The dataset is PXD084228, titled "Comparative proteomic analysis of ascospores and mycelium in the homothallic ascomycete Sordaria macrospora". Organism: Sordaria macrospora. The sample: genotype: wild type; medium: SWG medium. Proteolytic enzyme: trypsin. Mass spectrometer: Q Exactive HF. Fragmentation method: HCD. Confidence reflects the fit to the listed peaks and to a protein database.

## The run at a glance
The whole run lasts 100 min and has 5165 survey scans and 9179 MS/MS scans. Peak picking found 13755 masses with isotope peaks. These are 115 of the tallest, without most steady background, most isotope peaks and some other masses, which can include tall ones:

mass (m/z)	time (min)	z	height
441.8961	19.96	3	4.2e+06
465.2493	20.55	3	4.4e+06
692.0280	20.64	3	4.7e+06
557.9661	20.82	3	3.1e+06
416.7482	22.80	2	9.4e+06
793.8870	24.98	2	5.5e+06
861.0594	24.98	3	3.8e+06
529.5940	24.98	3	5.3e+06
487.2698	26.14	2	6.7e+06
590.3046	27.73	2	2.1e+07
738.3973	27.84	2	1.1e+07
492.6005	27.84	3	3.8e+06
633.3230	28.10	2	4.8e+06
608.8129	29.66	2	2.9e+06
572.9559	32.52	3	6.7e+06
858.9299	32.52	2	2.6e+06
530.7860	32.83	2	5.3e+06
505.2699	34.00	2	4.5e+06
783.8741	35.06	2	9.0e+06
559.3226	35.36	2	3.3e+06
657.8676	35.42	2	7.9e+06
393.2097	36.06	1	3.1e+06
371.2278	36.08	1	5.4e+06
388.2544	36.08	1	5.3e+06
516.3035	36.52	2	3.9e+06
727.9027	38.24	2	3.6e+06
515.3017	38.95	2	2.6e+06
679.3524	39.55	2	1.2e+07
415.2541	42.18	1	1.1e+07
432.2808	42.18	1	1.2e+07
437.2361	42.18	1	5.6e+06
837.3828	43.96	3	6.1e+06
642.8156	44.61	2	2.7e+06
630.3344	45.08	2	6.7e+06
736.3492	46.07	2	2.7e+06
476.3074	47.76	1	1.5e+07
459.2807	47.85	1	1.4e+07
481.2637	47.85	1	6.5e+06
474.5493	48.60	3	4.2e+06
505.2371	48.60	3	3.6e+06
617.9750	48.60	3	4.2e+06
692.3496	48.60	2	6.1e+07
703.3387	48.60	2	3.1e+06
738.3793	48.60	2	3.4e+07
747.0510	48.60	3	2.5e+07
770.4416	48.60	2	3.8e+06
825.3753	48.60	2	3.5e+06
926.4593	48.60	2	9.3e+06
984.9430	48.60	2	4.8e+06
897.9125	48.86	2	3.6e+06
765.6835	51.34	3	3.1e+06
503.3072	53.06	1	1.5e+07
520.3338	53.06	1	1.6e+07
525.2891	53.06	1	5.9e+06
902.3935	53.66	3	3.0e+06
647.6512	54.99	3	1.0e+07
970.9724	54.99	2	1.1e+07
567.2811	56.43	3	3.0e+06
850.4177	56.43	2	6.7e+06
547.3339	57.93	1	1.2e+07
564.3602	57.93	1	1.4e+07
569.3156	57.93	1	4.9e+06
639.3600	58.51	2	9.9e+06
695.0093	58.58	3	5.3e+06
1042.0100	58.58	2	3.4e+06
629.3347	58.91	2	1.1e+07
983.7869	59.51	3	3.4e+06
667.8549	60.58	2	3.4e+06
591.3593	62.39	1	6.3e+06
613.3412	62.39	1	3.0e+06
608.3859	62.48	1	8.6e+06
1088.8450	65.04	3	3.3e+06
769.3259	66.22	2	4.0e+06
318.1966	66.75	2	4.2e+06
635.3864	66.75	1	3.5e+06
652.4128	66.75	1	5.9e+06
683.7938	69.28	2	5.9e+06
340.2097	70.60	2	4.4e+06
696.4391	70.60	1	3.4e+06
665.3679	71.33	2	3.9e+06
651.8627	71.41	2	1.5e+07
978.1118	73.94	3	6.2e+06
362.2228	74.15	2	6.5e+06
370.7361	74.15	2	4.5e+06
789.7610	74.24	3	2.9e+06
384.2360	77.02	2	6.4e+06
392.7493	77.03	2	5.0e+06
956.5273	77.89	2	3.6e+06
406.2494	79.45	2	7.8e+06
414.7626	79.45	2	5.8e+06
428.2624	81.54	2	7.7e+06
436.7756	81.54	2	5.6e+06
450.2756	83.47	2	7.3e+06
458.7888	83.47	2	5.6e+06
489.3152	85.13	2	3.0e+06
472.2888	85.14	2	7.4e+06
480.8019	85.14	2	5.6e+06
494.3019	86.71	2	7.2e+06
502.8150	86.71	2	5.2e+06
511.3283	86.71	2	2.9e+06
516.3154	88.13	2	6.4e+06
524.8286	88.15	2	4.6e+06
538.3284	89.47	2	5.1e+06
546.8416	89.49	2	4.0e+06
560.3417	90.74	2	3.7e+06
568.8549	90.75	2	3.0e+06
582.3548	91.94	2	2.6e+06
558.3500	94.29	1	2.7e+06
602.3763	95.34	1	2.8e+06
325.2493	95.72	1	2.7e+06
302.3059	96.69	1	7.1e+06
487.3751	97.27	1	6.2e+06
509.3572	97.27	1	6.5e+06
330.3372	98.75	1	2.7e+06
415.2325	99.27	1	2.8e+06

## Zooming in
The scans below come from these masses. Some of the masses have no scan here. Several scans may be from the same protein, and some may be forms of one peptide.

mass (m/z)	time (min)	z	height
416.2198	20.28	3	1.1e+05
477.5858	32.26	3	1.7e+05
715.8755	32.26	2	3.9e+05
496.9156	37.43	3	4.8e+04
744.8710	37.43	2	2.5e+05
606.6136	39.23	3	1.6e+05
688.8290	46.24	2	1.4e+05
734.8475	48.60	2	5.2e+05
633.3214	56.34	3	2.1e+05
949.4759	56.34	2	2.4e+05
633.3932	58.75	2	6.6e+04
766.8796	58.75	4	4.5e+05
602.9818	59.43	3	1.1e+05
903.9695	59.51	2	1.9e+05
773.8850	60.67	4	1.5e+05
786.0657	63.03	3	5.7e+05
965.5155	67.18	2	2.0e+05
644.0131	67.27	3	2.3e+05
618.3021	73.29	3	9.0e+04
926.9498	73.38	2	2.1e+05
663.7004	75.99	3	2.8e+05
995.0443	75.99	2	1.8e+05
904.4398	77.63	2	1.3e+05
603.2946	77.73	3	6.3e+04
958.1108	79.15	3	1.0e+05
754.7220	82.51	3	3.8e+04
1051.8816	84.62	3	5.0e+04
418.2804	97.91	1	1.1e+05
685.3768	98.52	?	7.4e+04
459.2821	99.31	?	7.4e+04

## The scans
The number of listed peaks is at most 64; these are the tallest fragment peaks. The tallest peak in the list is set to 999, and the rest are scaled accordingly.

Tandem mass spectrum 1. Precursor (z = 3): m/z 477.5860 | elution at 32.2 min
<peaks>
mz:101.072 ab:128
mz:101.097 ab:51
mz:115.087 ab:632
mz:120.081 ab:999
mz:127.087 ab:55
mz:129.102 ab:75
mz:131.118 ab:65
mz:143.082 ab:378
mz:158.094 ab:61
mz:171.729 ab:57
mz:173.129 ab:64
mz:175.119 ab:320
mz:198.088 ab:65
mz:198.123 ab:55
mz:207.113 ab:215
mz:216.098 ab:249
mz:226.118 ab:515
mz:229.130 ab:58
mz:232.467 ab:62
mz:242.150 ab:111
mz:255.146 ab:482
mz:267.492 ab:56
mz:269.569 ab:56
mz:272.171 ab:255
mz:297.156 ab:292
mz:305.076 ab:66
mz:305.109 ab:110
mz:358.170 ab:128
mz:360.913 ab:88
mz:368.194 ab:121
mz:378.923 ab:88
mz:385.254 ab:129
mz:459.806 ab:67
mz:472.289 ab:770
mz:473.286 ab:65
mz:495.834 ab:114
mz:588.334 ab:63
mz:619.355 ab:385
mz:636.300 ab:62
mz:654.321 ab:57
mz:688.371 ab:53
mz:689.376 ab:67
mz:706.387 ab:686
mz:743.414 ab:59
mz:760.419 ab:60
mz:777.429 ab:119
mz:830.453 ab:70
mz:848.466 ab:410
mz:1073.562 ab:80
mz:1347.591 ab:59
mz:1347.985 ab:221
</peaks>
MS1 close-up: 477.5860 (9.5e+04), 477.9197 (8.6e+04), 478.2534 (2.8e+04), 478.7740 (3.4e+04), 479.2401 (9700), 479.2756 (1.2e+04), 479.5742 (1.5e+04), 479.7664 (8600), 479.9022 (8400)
Matches:
1. AASQPQAASFSLPR (0.99)
Source protein: Protein transport protein SEC31 (SMACR_06728, A0A8S8ZL78)
Peak assignments: y1+ at 175.119, y2+ at 272.171, y3+ at 385.254, y4+ at 472.289, y5+ at 619.355, y6+ at 706.387, y7+ at 777.429, y8+ at 848.466, y10+ at 1073.562, b2+ at 143.082, b4+ at 358.170, b7+ at 654.321, y1-NH3+ at 158.094, y2-NH3+ at 255.146, y6-H2O+ at 688.371, y8-H2O+ at 830.453, b7-H2O+ at 636.300, a2+ at 115.087, SQ-H2O internal at 198.088, QP-CO internal at 198.123, SQ internal at 216.098, QP internal at 226.118, PQA internal at 297.156, PQAA internal at 368.194, immonium Q at 101.072, immonium F at 120.081

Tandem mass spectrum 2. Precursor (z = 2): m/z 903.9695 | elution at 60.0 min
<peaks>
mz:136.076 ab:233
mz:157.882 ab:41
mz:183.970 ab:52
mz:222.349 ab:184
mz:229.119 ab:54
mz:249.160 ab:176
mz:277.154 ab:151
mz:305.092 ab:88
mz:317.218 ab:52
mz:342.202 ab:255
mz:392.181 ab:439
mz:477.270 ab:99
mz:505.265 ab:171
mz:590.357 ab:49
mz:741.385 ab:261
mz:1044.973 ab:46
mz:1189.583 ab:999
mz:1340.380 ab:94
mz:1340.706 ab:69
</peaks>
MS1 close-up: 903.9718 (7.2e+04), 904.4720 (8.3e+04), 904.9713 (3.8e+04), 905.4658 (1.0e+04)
Matches:
1. YLDLLPTSYPPAETAR (0.90)
Source protein: Protein transport protein SEC31 (SMACR_06728, A0A8S8ZL78)
Peak assignments: y7+ at 741.385, y11+ at 1189.583, b2+ at 277.154, b3+ at 392.181, b4+ at 505.265, a2+ at 249.160, a4+ at 477.270, LD internal at 229.119, LDL internal at 342.202, immonium Y at 136.076

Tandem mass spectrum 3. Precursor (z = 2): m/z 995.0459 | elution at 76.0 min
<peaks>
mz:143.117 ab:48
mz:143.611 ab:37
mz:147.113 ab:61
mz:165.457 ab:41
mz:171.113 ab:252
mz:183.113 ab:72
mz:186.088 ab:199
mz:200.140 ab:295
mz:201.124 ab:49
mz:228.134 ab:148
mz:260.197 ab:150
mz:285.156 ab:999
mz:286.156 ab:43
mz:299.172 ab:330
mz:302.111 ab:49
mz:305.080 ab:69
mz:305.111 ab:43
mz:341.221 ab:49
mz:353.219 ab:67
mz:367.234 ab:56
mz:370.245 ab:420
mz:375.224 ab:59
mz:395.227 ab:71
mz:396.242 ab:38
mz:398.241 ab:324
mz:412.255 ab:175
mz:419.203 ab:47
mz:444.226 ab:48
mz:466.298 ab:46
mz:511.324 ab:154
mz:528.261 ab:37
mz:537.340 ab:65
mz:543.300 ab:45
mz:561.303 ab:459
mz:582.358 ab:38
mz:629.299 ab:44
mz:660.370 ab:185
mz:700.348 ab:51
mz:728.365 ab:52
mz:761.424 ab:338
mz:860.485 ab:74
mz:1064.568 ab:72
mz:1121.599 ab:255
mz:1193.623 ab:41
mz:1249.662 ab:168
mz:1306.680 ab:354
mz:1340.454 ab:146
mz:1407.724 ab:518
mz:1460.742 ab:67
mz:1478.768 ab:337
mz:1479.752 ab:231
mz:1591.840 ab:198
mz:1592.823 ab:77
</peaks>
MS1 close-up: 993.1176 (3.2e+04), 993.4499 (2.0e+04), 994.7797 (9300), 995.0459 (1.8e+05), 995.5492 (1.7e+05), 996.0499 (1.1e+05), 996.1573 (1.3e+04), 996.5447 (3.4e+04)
Matches:
1. VANILATGGAGGFVTVWDLK (0.99)
Source protein: Protein transport protein SEC31 (SMACR_06728, A0A8S8ZL78)
Peak assignments: y1+ at 147.113, y2+ at 260.197, y3+ at 375.224, y4+ at 561.303, y5+ at 660.370, y6+ at 761.424, y7+ at 860.485, y9+ at 1064.568, y10+ at 1121.599, y12+ at 1249.662, y13+ at 1306.680, y14+ at 1407.724, y15+ at 1478.768, y16+ at 1591.840, b2+ at 171.113, b3+ at 285.156, b4+ at 398.241, b5+ at 511.324, b6+ at 582.358, y4-H2O+ at 543.300, y15-H2O+ at 1460.742, a2+ at 143.117, a4+ at 370.245, VT-H2O internal at 183.113, AN internal at 186.088, NI-CO internal at 200.140, VT internal at 201.124, NI internal at 228.134, VW internal at 286.156, ANI internal at 299.172, WD internal at 302.111, NIL internal at 341.221, ANIL internal at 412.255

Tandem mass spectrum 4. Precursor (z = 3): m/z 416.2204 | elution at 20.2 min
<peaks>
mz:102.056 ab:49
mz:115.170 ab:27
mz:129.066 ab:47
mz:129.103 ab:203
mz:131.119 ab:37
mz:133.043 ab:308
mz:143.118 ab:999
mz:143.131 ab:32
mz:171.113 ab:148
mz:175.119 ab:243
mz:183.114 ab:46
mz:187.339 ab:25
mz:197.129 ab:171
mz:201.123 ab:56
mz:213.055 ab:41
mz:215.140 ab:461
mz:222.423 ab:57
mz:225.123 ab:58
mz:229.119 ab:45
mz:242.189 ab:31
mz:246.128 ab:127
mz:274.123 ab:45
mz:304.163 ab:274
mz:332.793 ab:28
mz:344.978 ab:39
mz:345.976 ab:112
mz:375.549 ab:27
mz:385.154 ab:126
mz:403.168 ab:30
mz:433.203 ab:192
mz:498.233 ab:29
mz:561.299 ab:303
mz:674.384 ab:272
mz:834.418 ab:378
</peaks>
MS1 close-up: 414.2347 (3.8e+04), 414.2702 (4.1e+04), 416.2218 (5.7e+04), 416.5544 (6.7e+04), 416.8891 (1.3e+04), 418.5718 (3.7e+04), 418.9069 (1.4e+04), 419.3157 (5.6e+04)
Matches:
1. AVEIC[+57.0215]LKEER (0.99)
Source protein: Protein transport protein SEC31 (SMACR_06728, A0A8S8ZL78)
Peak assignments: y1+ at 175.119, y2+ at 304.163, y3+ at 433.203, y4+ at 561.299, y5+ at 674.384, y6+ at 834.418, b2+ at 171.113, a2+ at 143.118, VE-CO internal at 201.123, VE internal at 229.119, LK internal at 242.189, IC[+57.0215]-CO internal at 246.128, IC[+57.0215] internal at 274.123, EIC[+57.0215]-H2O internal at 385.154, EIC[+57.0215] internal at 403.168, immonium E at 102.056, immonium C(cam) at 133.043

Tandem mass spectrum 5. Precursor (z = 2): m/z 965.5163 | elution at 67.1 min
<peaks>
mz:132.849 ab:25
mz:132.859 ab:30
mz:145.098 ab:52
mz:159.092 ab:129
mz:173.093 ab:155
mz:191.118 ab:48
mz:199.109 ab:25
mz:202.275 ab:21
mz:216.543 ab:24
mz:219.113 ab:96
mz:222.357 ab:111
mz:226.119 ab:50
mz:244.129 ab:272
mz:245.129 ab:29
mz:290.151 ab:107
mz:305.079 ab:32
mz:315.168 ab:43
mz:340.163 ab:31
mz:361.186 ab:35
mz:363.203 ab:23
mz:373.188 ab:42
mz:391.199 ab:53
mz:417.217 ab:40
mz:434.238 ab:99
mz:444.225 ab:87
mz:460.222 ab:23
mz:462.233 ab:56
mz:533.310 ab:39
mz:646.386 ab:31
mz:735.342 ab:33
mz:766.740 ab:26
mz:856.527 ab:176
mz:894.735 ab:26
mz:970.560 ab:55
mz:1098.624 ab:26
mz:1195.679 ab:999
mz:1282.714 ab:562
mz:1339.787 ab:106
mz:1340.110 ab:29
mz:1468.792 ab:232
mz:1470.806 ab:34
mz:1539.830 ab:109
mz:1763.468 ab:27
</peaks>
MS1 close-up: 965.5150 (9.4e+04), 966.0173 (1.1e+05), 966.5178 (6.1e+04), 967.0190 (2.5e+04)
Matches:
1. TAAFAWSPGANPLLVTGTR (0.99)
Source protein: Protein transport protein SEC31 (SMACR_06728, A0A8S8ZL78)
Peak assignments: y4+ at 434.238, y5+ at 533.310, y6+ at 646.386, y8+ at 856.527, y9+ at 970.560, y11+ at 1098.624, y12+ at 1195.679, y13+ at 1282.714, y14+ at 1468.792, y15+ at 1539.830, b2+ at 173.093, b3+ at 244.129, b4+ at 391.199, b5+ at 462.233, b7+ at 735.342, y4-NH3+ at 417.217, b3-H2O+ at 226.119, b4-H2O+ at 373.188, b5-H2O+ at 444.225, a2+ at 145.098, a4+ at 363.203, AF-CO internal at 191.118, AF internal at 219.113, AAF internal at 290.151, PGAN internal at 340.163, AAFA internal at 361.186, immonium W at 159.092

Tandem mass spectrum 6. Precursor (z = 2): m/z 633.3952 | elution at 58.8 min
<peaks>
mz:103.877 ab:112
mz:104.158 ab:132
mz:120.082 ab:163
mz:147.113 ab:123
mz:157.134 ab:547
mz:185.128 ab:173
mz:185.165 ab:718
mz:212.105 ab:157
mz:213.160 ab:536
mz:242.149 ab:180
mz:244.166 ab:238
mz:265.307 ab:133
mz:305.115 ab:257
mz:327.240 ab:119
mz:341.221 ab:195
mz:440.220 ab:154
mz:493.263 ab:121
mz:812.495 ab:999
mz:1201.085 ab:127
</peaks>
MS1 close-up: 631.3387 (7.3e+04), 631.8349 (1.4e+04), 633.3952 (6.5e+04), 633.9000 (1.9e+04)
Matches:
1. VLAGIPNVELLK (0.90)
Source protein: Dopey N-terminal domain-containing protein (SMACR_00389, A0A8S8ZNZ1)
Peak assignments: y1+ at 147.113, y7+ at 812.495, b2+ at 213.160, b4+ at 341.221, a2+ at 185.165, LA-CO internal at 157.134, LA internal at 185.128, PN internal at 212.105, LAG internal at 242.149

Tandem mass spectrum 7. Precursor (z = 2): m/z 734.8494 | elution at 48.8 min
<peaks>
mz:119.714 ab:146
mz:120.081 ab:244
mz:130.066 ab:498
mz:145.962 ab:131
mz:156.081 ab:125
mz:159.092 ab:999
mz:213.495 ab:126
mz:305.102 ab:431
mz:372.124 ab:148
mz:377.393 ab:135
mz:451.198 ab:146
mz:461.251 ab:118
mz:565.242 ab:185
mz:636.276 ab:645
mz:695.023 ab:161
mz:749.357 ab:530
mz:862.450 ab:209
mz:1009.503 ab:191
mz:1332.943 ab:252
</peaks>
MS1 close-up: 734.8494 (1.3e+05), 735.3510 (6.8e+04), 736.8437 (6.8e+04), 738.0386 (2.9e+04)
Matches:
1. WSDAFLIANC[+57.0215]GSK (0.99)
Source protein: Protein transport protein SEC31 (SMACR_06728, A0A8S8ZL78)
Peak assignments: y4+ at 451.198, y5+ at 565.242, y6+ at 636.276, y7+ at 749.357, y8+ at 862.450, y9+ at 1009.503, immonium F at 120.081, immonium W at 159.092

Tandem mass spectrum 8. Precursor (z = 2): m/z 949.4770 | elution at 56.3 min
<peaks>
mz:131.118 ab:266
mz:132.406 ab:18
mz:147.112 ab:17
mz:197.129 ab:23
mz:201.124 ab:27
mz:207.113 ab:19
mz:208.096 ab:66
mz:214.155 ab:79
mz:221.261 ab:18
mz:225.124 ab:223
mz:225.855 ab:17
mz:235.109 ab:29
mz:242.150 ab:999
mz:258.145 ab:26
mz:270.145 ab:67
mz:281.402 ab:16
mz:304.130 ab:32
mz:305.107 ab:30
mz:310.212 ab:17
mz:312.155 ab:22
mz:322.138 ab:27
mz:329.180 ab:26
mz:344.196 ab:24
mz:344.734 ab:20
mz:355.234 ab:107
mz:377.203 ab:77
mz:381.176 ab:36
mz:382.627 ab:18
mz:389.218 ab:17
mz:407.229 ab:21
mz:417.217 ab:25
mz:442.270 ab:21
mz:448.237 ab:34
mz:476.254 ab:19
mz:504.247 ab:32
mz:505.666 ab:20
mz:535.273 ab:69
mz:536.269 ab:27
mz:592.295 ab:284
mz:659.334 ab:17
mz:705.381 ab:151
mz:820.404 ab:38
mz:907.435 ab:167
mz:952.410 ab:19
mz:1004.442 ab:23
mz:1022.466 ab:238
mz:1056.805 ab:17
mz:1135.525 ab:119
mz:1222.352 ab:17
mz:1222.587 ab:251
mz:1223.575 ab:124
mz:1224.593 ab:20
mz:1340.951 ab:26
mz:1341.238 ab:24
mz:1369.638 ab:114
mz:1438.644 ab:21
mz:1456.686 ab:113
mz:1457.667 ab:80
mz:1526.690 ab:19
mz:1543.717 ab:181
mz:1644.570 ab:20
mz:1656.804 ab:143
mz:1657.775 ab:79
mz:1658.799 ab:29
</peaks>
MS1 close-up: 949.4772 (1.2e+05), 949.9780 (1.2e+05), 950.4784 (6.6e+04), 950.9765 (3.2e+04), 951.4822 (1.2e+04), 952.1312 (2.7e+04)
Matches:
1. LQISSFSIDSDIGSATEK (0.99)
Source protein: Protein transport protein SEC31 (SMACR_06728, A0A8S8ZL78)
Peak assignments: y1+ at 147.112, y3+ at 377.203, y4+ at 448.237, y5+ at 535.273, y6+ at 592.295, y7+ at 705.381, y8+ at 820.404, y9+ at 907.435, y10+ at 1022.466, y12+ at 1222.587, y13+ at 1369.638, y14+ at 1456.686, y15+ at 1543.717, y16+ at 1656.804, b2+ at 242.150, b3+ at 355.234, b4+ at 442.270, y2-H2O+ at 258.145, y10-H2O+ at 1004.442, y15-NH3+ at 1526.690, b2-NH3+ at 225.124, b6-NH3+ at 659.334, a2+ at 214.155, IS internal at 201.124, SF-CO internal at 207.113, SF internal at 235.109, SSF-H2O internal at 304.130, SSF internal at 322.138, QIS internal at 329.180

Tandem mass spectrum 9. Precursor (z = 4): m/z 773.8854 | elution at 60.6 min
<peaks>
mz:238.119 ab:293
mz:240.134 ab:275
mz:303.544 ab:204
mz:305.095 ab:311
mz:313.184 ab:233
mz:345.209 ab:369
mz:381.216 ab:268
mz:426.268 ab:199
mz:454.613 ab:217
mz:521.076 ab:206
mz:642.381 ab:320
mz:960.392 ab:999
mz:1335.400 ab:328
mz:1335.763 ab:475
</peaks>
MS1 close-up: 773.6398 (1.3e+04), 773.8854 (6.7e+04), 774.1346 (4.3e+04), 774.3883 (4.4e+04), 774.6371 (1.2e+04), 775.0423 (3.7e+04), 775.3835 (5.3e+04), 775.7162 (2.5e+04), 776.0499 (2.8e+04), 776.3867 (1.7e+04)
Matches:
1. IAIQTLQNTNPSAAPAAQNNLSDDDFFSK at M+1 (0.50)
2. other (0.50)
Source protein: Protein transport protein SEC31 (SMACR_06728, A0A8S8ZL78), if the peptide is right
Peak assignments: y3+ at 381.216, y8+ at 960.392, b4+ at 426.268, AAP internal at 240.134, AIQ internal at 313.184

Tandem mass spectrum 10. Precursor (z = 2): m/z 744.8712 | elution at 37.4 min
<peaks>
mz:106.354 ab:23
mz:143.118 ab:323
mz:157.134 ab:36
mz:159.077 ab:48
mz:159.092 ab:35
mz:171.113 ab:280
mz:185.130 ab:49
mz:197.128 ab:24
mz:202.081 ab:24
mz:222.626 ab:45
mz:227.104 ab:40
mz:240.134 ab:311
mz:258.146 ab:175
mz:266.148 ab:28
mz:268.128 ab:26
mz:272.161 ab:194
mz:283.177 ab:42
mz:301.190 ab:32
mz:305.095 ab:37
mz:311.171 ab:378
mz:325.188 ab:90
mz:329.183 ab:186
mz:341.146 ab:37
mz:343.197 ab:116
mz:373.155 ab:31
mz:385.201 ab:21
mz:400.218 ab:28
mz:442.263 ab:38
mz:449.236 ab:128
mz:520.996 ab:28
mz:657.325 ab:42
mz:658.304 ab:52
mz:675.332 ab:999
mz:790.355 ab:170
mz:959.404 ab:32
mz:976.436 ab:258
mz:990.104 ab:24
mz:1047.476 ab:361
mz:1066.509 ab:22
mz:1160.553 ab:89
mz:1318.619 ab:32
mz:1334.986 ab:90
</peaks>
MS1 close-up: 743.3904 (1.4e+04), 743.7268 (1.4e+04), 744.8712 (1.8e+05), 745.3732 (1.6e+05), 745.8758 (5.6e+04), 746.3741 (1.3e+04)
Matches:
1. AVSAIAWDPENSTK (0.99)
Source protein: Protein transport protein SEC31 (SMACR_06728, A0A8S8ZL78)
Peak assignments: y4+ at 449.236, y6+ at 675.332, y7+ at 790.355, y8+ at 976.436, y9+ at 1047.476, y10+ at 1160.553, y12+ at 1318.619, b2+ at 171.113, b3+ at 258.146, b4+ at 329.183, b5+ at 442.263, y6-H2O+ at 657.325, y6-NH3+ at 658.304, y8-NH3+ at 959.404, b3-H2O+ at 240.134, b4-H2O+ at 311.171, a2+ at 143.118, AI-CO internal at 157.134, SA internal at 159.077, AI internal at 185.130, NS internal at 202.081, PE internal at 227.104, SAI internal at 272.161, PEN internal at 341.146, SAIA internal at 343.197, immonium W at 159.092

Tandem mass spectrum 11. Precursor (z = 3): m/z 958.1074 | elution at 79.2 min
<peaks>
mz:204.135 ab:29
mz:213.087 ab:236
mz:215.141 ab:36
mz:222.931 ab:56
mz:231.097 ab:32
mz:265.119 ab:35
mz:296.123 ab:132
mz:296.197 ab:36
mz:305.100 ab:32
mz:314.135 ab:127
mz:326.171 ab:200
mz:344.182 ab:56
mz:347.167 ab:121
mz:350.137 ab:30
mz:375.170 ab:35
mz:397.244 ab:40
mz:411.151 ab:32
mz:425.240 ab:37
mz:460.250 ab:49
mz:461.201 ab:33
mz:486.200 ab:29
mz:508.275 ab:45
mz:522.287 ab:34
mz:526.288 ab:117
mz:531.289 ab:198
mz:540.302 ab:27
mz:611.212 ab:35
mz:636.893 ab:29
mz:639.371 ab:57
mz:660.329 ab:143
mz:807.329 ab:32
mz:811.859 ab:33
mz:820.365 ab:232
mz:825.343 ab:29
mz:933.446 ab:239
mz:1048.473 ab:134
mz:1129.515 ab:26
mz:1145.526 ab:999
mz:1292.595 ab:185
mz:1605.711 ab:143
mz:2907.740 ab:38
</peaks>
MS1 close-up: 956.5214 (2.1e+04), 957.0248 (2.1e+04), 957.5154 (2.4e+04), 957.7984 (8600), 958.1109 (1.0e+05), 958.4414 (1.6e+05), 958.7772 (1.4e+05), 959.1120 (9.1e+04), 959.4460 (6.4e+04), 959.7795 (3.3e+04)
Matches:
1. ETLVTLC[+57.0215]TYADPSEFPDLC[+57.0215]EALGDR (0.99)
Source protein: Protein transport protein SEC31 (SMACR_06728, A0A8S8ZL78)
Peak assignments: y3+ at 347.167, y4+ at 460.250, y5+ at 531.289, y6+ at 660.329, y7+ at 820.365, y8+ at 933.446, y9+ at 1048.473, y10+ at 1145.526, y11+ at 1292.595, y14+ at 1605.711, b2+ at 231.097, b3+ at 344.182, b2-H2O+ at 213.087, b3-H2O+ at 326.171, b4-H2O+ at 425.240, b5-H2O+ at 526.288, b6-H2O+ at 639.371, TL internal at 215.141, TY internal at 265.119, PSE-H2O internal at 296.123, PSE internal at 314.135, YAD internal at 350.137, TLC[+57.0215] internal at 375.170, PSEF internal at 461.201, PDLC[+57.0215] internal at 486.200

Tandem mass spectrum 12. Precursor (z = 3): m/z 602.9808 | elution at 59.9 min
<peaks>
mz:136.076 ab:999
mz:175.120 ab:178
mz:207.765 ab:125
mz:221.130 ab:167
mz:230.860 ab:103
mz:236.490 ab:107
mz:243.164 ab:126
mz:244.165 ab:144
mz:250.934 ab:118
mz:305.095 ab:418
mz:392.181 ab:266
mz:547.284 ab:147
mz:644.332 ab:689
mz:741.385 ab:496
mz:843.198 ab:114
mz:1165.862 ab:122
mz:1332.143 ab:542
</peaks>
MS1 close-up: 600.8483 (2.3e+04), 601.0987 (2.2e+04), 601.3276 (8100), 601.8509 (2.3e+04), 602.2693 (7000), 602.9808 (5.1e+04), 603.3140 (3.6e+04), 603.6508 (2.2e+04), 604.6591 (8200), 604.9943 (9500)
Matches:
1. YLDLLPTSYPPAETAR (0.90)
Source protein: Protein transport protein SEC31 (SMACR_06728, A0A8S8ZL78)
Peak assignments: y1+ at 175.120, y5+ at 547.284, y6+ at 644.332, y7+ at 741.385, b3+ at 392.181, immonium Y at 136.076

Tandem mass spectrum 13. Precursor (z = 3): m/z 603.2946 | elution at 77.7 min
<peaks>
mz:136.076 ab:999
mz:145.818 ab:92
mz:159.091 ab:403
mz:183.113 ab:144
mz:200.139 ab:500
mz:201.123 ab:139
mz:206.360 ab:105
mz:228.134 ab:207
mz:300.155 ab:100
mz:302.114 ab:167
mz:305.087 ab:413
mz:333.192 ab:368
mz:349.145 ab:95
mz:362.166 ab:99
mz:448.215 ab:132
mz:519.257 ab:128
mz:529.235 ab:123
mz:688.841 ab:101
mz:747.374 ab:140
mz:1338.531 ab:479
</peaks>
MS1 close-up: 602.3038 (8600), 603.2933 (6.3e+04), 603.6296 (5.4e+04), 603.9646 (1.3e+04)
Matches:
1. NLWDIAYNADLADWK (0.90)
Source protein: Protein transport protein SEC31 (SMACR_06728, A0A8S8ZL78)
Peak assignments: y2+ at 333.192, y3+ at 448.215, y4+ at 519.257, y6+ at 747.374, b2+ at 228.134, b4+ at 529.235, y12-H2O++ at 688.841, a2+ at 200.139, DIA internal at 300.155, WD internal at 302.114, immonium Y at 136.076, immonium W at 159.091

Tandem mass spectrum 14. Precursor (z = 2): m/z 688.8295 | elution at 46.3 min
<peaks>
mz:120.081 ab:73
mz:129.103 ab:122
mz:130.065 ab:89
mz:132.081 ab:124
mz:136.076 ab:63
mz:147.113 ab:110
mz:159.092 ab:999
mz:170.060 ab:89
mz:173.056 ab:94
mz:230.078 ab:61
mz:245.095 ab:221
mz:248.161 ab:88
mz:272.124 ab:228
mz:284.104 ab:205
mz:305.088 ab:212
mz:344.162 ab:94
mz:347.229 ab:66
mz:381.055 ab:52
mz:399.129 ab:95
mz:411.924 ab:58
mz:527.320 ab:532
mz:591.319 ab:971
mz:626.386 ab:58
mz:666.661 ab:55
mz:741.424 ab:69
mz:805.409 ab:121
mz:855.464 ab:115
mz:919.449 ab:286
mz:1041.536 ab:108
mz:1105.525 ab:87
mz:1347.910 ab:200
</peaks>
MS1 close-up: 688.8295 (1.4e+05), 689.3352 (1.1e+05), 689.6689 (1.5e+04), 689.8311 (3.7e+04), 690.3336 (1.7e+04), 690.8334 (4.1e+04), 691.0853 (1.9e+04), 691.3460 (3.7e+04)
Matches:
1. DGVWNDVPM[+15.9949]VTK (0.99)
Source protein: Protein transport protein SEC31 (SMACR_06728, A0A8S8ZL78)
Peak assignments: y1+ at 147.113, y2+ at 248.161, y3+ at 347.229, y5+ at 591.319, y7+ at 805.409, y8+ at 919.449, y9+ at 1105.525, b2+ at 173.056, b3+ at 272.124, y1-H2O+ at 129.103, y5-CH4SO+ at 527.320, y6-CH4SO+ at 626.386, y9-CH4SO+ at 1041.536, ND internal at 230.078, PM[+15.9949] internal at 245.095, VPM[+15.9949] internal at 344.162, immonium W at 159.092

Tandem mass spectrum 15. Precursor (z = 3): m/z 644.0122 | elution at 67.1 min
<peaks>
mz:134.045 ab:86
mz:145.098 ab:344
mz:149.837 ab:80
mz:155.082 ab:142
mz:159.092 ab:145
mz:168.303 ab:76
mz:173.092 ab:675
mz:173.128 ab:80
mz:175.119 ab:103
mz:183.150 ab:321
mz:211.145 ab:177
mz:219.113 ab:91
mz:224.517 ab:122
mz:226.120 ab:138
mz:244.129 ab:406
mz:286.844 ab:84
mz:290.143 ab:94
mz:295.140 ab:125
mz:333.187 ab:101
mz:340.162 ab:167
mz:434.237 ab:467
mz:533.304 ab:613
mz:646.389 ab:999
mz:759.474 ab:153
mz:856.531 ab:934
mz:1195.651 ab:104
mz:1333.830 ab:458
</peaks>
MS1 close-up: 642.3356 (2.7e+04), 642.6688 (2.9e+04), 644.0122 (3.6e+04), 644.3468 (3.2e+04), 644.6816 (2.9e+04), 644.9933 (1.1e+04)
Same neutral mass as scan 5, at another charge and at about the same time. Recurring here: that scan's b2+, b3+, y4+, y5+, y6+ and y8+.
Matches:
1. TAAFAWSPGANPLLVTGTR (0.99)
Source protein: Protein transport protein SEC31 (SMACR_06728, A0A8S8ZL78)
Peak assignments: y1+ at 175.119, y3+ at 333.187, y4+ at 434.237, y5+ at 533.304, y6+ at 646.389, y7+ at 759.474, y8+ at 856.531, b2+ at 173.092, b3+ at 244.129, b2-H2O+ at 155.082, b3-H2O+ at 226.120, a2+ at 145.098, PL-CO internal at 183.150, PL internal at 211.145, AF internal at 219.113, PGAN internal at 340.162, immonium W at 159.092

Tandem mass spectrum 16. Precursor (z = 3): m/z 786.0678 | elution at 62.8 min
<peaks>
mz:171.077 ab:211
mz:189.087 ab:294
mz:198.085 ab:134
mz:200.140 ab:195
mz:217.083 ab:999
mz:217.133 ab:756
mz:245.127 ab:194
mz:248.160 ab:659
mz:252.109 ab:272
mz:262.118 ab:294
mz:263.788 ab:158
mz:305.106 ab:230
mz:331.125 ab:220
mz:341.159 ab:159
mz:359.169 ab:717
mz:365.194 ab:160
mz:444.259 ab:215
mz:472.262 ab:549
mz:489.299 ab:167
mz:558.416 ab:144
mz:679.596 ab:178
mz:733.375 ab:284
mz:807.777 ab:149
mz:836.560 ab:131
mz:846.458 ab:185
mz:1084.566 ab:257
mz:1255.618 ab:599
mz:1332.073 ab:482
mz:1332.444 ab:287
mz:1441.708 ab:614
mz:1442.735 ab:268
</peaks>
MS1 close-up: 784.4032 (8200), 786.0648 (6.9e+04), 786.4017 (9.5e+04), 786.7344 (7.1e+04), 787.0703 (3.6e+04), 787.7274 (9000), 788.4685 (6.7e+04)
Matches:
1. TDNPFNLLSVGNTHLEDQITK (0.90)
Source protein: Protein transport protein SEC31 (SMACR_06728, A0A8S8ZL78)
Peak assignments: y2+ at 248.160, y4+ at 489.299, y6+ at 733.375, y7+ at 846.458, y9+ at 1084.566, y11+ at 1255.618, b2+ at 217.083, b3+ at 331.125, a2+ at 189.087, PF-CO internal at 217.133, PF internal at 245.127, FN internal at 262.118, NPF internal at 359.169

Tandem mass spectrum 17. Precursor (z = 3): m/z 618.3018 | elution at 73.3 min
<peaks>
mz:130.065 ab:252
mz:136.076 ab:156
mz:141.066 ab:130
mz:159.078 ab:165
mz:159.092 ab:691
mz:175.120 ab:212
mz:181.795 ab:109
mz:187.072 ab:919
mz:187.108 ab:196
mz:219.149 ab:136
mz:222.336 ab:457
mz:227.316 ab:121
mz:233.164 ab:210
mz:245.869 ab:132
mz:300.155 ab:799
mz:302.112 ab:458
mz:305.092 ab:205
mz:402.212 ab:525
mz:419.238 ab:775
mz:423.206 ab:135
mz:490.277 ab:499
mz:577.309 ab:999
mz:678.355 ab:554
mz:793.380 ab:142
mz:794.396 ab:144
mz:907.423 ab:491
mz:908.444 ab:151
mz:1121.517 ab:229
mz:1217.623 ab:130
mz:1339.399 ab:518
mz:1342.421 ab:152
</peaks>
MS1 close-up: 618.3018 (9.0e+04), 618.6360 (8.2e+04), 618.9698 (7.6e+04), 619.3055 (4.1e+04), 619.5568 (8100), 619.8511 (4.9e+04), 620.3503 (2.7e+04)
Matches:
1. GELFVWDVNDTSAPFR (0.99)
Source protein: Protein transport protein SEC31 (SMACR_06728, A0A8S8ZL78)
Peak assignments: y1+ at 175.120, y3+ at 419.238, y4+ at 490.277, y5+ at 577.309, y6+ at 678.355, y7+ at 793.380, y8+ at 907.423, y10+ at 1121.517, b2+ at 187.072, b3+ at 300.155, y3-NH3+ at 402.212, a2+ at 159.078, WD internal at 302.112, immonium W at 159.092

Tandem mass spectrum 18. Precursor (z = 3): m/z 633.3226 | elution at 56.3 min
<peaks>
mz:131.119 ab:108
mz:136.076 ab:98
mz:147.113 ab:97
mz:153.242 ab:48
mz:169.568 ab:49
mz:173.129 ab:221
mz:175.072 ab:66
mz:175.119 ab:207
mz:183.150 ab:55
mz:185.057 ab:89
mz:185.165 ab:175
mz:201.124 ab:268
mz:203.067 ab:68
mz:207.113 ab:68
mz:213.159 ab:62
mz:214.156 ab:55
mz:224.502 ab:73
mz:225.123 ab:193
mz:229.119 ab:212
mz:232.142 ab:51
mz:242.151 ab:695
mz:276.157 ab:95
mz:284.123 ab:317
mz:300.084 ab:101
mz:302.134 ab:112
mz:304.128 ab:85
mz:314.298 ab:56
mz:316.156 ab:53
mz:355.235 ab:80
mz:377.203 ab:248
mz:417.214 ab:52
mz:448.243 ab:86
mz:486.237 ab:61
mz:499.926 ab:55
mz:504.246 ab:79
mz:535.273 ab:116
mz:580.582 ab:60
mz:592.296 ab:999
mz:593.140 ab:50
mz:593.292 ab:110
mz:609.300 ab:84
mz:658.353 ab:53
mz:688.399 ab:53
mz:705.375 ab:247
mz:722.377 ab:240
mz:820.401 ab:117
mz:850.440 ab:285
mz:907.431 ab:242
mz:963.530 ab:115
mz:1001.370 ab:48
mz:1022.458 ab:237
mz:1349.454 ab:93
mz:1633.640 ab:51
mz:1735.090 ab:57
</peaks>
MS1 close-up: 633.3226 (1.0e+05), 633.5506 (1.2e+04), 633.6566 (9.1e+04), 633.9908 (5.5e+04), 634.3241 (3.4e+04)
The same neutral mass as scan 8, at another charge and at about the same time. Shared peaks include scan 8's y3+, y4+, y5+, y6+, y7+, y8+, y9+ and y10+.
Matches:
1. LQISSFSIDSDIGSATEK (0.99)
Source protein: Protein transport protein SEC31 (SMACR_06728, A0A8S8ZL78)
Peak assignments: y1+ at 147.113, y2+ at 276.157, y3+ at 377.203, y4+ at 448.243, y5+ at 535.273, y6+ at 592.296, y7+ at 705.375, y8+ at 820.401, y9+ at 907.431, y10+ at 1022.458, b2+ at 242.151, b3+ at 355.235, b2-NH3+ at 225.123, b6-H2O+ at 658.353, a2+ at 214.156, IS-CO internal at 173.129, SS internal at 175.072, DS-H2O internal at 185.057, IS internal at 201.124, DS internal at 203.067, ID internal at 229.119, ATE-H2O internal at 284.123, ATE internal at 302.134

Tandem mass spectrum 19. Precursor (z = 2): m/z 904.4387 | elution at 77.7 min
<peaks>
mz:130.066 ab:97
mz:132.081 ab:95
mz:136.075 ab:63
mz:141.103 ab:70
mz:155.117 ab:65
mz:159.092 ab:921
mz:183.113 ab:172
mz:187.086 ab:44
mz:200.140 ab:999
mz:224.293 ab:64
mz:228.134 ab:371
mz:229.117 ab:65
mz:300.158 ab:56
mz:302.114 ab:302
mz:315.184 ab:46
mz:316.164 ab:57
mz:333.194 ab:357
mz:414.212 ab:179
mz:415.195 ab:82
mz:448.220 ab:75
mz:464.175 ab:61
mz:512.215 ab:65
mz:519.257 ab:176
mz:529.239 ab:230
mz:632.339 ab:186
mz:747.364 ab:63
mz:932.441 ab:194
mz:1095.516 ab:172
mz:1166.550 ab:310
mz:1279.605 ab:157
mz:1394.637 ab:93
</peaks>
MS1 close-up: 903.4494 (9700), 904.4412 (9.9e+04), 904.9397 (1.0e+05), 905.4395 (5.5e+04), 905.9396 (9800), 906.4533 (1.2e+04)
The same neutral mass as scan 13, in a different charge state and at about the same time. Shared peaks include scan 13's b2+, b4+, y2+, y3+, y4+ and y6+.
Matches:
1. NLWDIAYNADLADWK (0.99)
Source protein: Protein transport protein SEC31 (SMACR_06728, A0A8S8ZL78)
Peak assignments: y2+ at 333.194, y3+ at 448.220, y4+ at 519.257, y5+ at 632.339, y6+ at 747.364, y8+ at 932.441, y9+ at 1095.516, y10+ at 1166.550, y12+ at 1394.637, b2+ at 228.134, b3+ at 414.212, b4+ at 529.239, y2-H2O+ at 315.184, y2-NH3+ at 316.164, b4-NH3+ at 512.215, a2+ at 200.140, DI internal at 229.117, DIA internal at 300.158, WD internal at 302.114, LWD internal at 415.195, YNAD internal at 464.175, immonium Y at 136.075, immonium W at 159.092

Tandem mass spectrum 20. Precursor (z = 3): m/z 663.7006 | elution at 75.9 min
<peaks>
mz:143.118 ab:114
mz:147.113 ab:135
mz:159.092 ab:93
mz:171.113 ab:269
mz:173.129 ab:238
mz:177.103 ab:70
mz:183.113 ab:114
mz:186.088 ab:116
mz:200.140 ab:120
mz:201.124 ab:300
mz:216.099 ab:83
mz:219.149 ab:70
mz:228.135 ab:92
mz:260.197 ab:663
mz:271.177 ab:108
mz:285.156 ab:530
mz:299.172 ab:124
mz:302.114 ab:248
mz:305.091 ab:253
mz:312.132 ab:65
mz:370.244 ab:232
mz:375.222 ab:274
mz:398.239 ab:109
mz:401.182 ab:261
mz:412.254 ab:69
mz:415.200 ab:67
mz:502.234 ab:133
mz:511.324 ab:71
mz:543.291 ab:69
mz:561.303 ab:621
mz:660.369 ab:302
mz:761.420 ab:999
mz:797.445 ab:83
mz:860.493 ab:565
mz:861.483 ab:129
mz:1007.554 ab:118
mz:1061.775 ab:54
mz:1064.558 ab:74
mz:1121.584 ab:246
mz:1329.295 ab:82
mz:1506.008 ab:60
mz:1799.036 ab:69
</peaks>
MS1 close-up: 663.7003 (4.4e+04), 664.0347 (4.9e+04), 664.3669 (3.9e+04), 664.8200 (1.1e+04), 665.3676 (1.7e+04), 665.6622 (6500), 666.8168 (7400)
The same neutral mass as scan 3, in a different charge state and at about the same time. Recurring here: scan 3's y1+, y2+, y3+, y4+, y5+, y6+, y7+ and y10+.
Matches:
1. VANILATGGAGGFVTVWDLK (0.99)
Source protein: Protein transport protein SEC31 (SMACR_06728, A0A8S8ZL78)
Peak assignments: y1+ at 147.113, y2+ at 260.197, y3+ at 375.222, y4+ at 561.303, y5+ at 660.369, y6+ at 761.420, y7+ at 860.493, y8+ at 1007.554, y10+ at 1121.584, b2+ at 171.113, b3+ at 285.156, b4+ at 398.239, b5+ at 511.324, b9+ at 797.445, y4-H2O+ at 543.291, a2+ at 143.118, a4+ at 370.244, VT-CO internal at 173.129, VT-H2O internal at 183.113, AN internal at 186.088, NI-CO internal at 200.140, VT internal at 201.124, TGG internal at 216.099, NI internal at 228.135, ANI internal at 299.172, WD internal at 302.114, VWD internal at 401.182, ANIL internal at 412.254, WDL internal at 415.200, immonium W at 159.092

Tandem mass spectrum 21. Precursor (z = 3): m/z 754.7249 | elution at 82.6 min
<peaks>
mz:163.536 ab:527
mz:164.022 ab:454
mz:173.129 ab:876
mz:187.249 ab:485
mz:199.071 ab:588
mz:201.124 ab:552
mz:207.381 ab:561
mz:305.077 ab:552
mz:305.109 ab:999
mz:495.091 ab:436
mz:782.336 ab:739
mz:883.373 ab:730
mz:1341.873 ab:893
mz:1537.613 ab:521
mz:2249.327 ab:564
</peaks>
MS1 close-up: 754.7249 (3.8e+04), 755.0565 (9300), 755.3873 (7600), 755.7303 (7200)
Matches:
1. SIILALLPGLEEETSEDFER at M+1 (0.60)
2. other (0.40)
Source protein: Dopey N-terminal domain-containing protein (SMACR_00389, A0A8S8ZNZ1), if the peptide is right
Peak assignments: y6+ at 782.336, y7+ at 883.373, b2+ at 201.124, a2+ at 173.129

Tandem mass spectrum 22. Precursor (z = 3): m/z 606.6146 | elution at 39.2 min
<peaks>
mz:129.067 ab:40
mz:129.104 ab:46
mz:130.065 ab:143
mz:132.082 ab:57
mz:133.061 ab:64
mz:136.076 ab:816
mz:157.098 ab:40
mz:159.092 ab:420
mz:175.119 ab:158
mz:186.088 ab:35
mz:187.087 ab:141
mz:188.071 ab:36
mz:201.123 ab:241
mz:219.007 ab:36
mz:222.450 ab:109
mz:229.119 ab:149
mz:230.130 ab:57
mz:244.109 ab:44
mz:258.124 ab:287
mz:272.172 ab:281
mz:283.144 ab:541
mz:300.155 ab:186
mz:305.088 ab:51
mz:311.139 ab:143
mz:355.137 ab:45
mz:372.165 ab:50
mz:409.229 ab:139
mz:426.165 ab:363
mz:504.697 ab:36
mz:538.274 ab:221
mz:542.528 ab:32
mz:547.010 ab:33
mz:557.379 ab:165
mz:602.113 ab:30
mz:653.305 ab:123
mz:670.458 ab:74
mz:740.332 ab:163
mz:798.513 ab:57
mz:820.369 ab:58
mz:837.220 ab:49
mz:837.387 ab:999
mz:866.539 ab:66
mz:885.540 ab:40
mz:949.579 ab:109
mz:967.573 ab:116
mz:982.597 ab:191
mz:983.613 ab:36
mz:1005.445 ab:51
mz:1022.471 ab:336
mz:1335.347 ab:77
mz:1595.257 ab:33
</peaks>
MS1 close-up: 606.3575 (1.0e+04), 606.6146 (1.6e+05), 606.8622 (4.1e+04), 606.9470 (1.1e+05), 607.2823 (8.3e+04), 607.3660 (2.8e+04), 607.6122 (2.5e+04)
Matches:
1. FYDIAWGQPSDEHPR (0.99)
Source protein: Protein transport protein SEC31 (SMACR_06728, A0A8S8ZL78)
Peak assignments: y1+ at 175.119, y2+ at 272.172, y3+ at 409.229, y4+ at 538.274, y5+ at 653.305, y6+ at 740.332, y7+ at 837.387, y9+ at 1022.471, b2+ at 311.139, b3+ at 426.165, y7-NH3+ at 820.369, y9-NH3+ at 1005.445, a2+ at 283.144, GQ internal at 186.088, DI-CO internal at 201.123, DI internal at 229.119, AW-CO internal at 230.130, WG internal at 244.109, AW internal at 258.124, DIA internal at 300.155, WGQ internal at 372.165, immonium Y at 136.076, immonium W at 159.092

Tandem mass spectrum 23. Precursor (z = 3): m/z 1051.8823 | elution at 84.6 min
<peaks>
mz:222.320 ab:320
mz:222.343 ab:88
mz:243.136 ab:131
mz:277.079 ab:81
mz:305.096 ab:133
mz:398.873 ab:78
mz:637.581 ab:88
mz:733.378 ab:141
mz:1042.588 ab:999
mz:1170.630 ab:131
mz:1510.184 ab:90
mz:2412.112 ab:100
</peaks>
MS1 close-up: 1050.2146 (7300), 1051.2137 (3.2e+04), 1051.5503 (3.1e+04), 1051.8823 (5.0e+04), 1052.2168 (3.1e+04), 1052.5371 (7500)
Matches:
1. LELWDLNLNSQEQGVELQPLVSIAAESR at M+2 (0.40)
2. LELWDLNLN[+0.9840]SQEQGVELQPLVSIAAESR at M+1 (0.10)
3. LELWDLN[+0.9840]LNSQEQGVELQPLVSIAAESR at M+1 (0.10)
4. other (0.40)
The extra dalton could be deamidation or an isotope peak.
Source protein: Protein transport protein SEC31 (SMACR_06728, A0A8S8ZL78), if the peptide is right
Peak assignments (top candidate): y7+ at 733.378, y10+ at 1042.588, y11+ at 1170.630, b2+ at 243.136

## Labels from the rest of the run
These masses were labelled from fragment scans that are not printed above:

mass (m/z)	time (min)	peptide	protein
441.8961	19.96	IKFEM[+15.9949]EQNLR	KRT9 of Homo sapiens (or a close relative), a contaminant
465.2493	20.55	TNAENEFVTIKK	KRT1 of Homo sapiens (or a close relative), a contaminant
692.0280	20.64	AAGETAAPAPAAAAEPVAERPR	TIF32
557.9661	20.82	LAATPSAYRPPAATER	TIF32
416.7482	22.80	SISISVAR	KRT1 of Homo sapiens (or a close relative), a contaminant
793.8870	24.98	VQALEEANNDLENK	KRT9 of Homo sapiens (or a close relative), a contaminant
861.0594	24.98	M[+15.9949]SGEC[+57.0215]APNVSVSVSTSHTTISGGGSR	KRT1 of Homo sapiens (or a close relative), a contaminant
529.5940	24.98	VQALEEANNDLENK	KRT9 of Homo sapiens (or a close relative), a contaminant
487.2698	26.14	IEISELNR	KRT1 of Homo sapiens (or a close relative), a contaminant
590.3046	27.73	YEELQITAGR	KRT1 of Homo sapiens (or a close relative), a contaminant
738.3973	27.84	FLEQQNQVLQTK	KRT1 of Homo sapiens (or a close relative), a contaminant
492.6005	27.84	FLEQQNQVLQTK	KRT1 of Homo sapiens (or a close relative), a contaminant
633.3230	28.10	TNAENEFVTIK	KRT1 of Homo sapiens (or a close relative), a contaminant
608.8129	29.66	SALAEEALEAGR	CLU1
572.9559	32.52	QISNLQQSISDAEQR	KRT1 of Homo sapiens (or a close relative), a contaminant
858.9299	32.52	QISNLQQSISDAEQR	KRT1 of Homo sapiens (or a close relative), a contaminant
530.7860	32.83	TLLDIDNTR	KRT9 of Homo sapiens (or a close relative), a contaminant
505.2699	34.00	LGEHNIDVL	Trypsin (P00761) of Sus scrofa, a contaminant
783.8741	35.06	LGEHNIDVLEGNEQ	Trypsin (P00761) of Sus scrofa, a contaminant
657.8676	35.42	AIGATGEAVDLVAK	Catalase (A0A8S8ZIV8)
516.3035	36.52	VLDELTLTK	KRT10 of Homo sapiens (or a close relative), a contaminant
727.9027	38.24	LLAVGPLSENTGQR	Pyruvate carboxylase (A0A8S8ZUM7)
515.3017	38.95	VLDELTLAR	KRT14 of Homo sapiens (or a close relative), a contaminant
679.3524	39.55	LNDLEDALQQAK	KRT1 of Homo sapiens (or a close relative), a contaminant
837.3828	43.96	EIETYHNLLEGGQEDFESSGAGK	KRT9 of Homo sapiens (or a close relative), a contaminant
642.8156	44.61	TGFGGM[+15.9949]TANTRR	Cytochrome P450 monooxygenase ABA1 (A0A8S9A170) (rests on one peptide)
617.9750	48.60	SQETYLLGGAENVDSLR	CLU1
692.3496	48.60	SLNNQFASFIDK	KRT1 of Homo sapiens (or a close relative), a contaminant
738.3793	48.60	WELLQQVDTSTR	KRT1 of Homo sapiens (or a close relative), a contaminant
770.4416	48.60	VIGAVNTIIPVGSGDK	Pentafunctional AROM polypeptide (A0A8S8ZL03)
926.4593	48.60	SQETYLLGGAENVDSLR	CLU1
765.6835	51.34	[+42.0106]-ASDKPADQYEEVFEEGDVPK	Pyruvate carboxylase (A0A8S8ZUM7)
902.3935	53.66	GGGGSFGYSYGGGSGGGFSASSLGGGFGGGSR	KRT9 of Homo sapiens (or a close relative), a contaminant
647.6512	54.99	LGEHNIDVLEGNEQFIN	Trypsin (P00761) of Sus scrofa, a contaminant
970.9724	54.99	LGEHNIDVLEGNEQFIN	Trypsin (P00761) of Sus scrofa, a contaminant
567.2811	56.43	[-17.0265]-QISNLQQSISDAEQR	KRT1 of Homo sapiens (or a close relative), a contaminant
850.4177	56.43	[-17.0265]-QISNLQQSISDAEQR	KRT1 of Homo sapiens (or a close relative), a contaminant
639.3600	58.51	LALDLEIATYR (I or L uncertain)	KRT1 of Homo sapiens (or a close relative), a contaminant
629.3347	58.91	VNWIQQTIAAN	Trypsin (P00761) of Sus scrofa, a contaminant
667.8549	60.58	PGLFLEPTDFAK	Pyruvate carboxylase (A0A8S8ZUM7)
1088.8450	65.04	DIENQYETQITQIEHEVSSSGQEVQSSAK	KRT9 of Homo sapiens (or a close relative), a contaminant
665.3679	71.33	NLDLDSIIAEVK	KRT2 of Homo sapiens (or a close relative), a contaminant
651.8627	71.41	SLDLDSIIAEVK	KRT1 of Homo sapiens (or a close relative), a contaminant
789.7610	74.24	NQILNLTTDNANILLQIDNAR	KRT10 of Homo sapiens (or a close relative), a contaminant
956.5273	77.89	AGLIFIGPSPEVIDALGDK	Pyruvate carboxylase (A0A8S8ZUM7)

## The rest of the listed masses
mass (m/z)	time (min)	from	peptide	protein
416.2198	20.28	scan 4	AVEIC[+57.0215]LKEER	Protein transport protein SEC31 (A0A8S8ZL78)
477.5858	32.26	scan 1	AASQPQAASFSLPR	Protein transport protein SEC31 (A0A8S8ZL78)
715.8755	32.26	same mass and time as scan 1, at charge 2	AASQPQAASFSLPR	Protein transport protein SEC31 (A0A8S8ZL78)
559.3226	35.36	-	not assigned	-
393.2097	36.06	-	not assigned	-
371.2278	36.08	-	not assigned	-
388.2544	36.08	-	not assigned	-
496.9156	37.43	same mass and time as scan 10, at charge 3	AVSAIAWDPENSTK	Protein transport protein SEC31 (A0A8S8ZL78)
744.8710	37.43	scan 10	AVSAIAWDPENSTK	Protein transport protein SEC31 (A0A8S8ZL78)
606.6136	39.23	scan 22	FYDIAWGQPSDEHPR	Protein transport protein SEC31 (A0A8S8ZL78)
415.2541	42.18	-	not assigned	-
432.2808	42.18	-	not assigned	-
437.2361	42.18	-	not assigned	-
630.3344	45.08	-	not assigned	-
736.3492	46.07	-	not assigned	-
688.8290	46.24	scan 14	DGVWNDVPM[+15.9949]VTK	Protein transport protein SEC31 (A0A8S8ZL78)
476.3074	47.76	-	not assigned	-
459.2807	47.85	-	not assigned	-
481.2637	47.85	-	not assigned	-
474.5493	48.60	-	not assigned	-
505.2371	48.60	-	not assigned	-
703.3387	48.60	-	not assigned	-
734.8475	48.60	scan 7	WSDAFLIANC[+57.0215]GSK	Protein transport protein SEC31 (A0A8S8ZL78)
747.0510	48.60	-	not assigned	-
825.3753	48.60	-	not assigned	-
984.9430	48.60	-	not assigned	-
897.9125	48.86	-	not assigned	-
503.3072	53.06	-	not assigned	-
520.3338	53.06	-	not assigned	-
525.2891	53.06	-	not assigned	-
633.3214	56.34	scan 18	LQISSFSIDSDIGSATEK	Protein transport protein SEC31 (A0A8S8ZL78)
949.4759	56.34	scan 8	LQISSFSIDSDIGSATEK	Protein transport protein SEC31 (A0A8S8ZL78)
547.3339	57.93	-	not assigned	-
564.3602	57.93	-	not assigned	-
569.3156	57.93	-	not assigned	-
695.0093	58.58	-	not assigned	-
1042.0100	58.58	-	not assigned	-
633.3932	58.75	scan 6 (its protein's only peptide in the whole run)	VLAGIPNVELLK	Dopey N-terminal domain-containing protein (A0A8S8ZNZ1) (rests on one peptide)
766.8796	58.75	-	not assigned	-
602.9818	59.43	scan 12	YLDLLPTSYPPAETAR	Protein transport protein SEC31 (A0A8S8ZL78)
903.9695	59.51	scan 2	YLDLLPTSYPPAETAR	Protein transport protein SEC31 (A0A8S8ZL78)
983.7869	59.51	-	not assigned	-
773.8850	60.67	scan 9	IAIQTLQNTNPSAAPAAQNNLSDDDFFSK at M+1 (only a guess)	Protein transport protein SEC31 (A0A8S8ZL78), if the peptide is right
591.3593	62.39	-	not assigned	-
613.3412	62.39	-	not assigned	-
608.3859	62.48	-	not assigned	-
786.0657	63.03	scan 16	TDNPFNLLSVGNTHLEDQITK	Protein transport protein SEC31 (A0A8S8ZL78)
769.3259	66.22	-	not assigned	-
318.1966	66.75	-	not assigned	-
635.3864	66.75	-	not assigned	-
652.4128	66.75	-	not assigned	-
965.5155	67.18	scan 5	TAAFAWSPGANPLLVTGTR	Protein transport protein SEC31 (A0A8S8ZL78)
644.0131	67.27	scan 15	TAAFAWSPGANPLLVTGTR	Protein transport protein SEC31 (A0A8S8ZL78)
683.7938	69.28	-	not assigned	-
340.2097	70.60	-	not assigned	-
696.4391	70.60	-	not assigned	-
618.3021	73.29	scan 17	GELFVWDVNDTSAPFR	Protein transport protein SEC31 (A0A8S8ZL78)
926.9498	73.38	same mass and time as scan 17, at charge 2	GELFVWDVNDTSAPFR	Protein transport protein SEC31 (A0A8S8ZL78)
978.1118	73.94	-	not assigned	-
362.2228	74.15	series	likely an ethoxylated polymer, in a series with steps of C2H4O	-
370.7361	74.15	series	likely an ethoxylated polymer, in a series with steps of C2H4O	-
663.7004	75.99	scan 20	VANILATGGAGGFVTVWDLK	Protein transport protein SEC31 (A0A8S8ZL78)
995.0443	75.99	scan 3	VANILATGGAGGFVTVWDLK	Protein transport protein SEC31 (A0A8S8ZL78)
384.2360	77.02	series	likely an ethoxylated polymer, in a series with steps of C2H4O	-
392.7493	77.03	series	likely an ethoxylated polymer, in a series with steps of C2H4O	-
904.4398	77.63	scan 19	NLWDIAYNADLADWK	Protein transport protein SEC31 (A0A8S8ZL78)
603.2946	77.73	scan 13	NLWDIAYNADLADWK	Protein transport protein SEC31 (A0A8S8ZL78)
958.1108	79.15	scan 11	ETLVTLC[+57.0215]TYADPSEFPDLC[+57.0215]EALGDR	Protein transport protein SEC31 (A0A8S8ZL78)
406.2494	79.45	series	likely an ethoxylated polymer, in a series with steps of C2H4O	-
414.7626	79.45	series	likely an ethoxylated polymer, in a series with steps of C2H4O	-
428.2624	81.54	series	likely an ethoxylated polymer, in a series with steps of C2H4O	-
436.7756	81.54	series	likely an ethoxylated polymer, in a series with steps of C2H4O	-
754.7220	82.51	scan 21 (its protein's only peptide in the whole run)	SIILALLPGLEEETSEDFER at M+1 (uncertain)	Dopey N-terminal domain-containing protein (A0A8S8ZNZ1), if the peptide is right (rests on one peptide)
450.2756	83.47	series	likely an ethoxylated polymer, in a series with steps of C2H4O	-
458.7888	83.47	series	likely an ethoxylated polymer, in a series with steps of C2H4O	-
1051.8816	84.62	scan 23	LELWDLNLNSQEQGVELQPLVSIAAESR at M+2 (only a guess)	Protein transport protein SEC31 (A0A8S8ZL78), if the peptide is right
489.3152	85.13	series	likely an ethoxylated polymer, in a series with steps of C2H4O	-
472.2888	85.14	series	likely an ethoxylated polymer, in a series with steps of C2H4O	-
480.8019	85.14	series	likely an ethoxylated polymer, in a series with steps of C2H4O	-
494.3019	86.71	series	likely an ethoxylated polymer, in a series with steps of C2H4O	-
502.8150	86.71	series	likely an ethoxylated polymer, in a series with steps of C2H4O	-
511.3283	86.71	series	likely an ethoxylated polymer, in a series with steps of C2H4O	-
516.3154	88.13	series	likely an ethoxylated polymer, in a series with steps of C2H4O	-
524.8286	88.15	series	likely an ethoxylated polymer, in a series with steps of C2H4O	-
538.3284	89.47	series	likely an ethoxylated polymer, in a series with steps of C2H4O	-
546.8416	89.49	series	likely an ethoxylated polymer, in a series with steps of C2H4O	-
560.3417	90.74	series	likely an ethoxylated polymer, in a series with steps of C2H4O	-
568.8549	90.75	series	likely an ethoxylated polymer, in a series with steps of C2H4O	-
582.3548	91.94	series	likely an ethoxylated polymer, in a series with steps of C2H4O	-
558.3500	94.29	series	likely an ethoxylated polymer, in a series with steps of C2H4O	-
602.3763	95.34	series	likely an ethoxylated polymer, in a series with steps of C2H4O	-
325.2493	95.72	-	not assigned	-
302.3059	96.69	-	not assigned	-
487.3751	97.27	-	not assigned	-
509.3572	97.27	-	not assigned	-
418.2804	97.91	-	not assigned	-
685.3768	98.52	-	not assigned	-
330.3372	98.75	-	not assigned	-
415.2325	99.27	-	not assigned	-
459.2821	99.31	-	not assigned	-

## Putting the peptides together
- Scans 1, 2, 3, 4, 5, 7, 8, 10, 11, 12, 13, 14, 15, 16, 17, 18, 19, 20 and 22: 14 peptides of Protein transport protein SEC31 (SMACR_06728, A0A8S8ZL78). These scans cover residues 10-28, 70-84, 142-157, 175-194, 208-221, 350-363, 384-401, 518-538, 548-570, 601-640, 734-749 and 902-913 of its 1226 residues. Scans 9 and 23 may belong here too.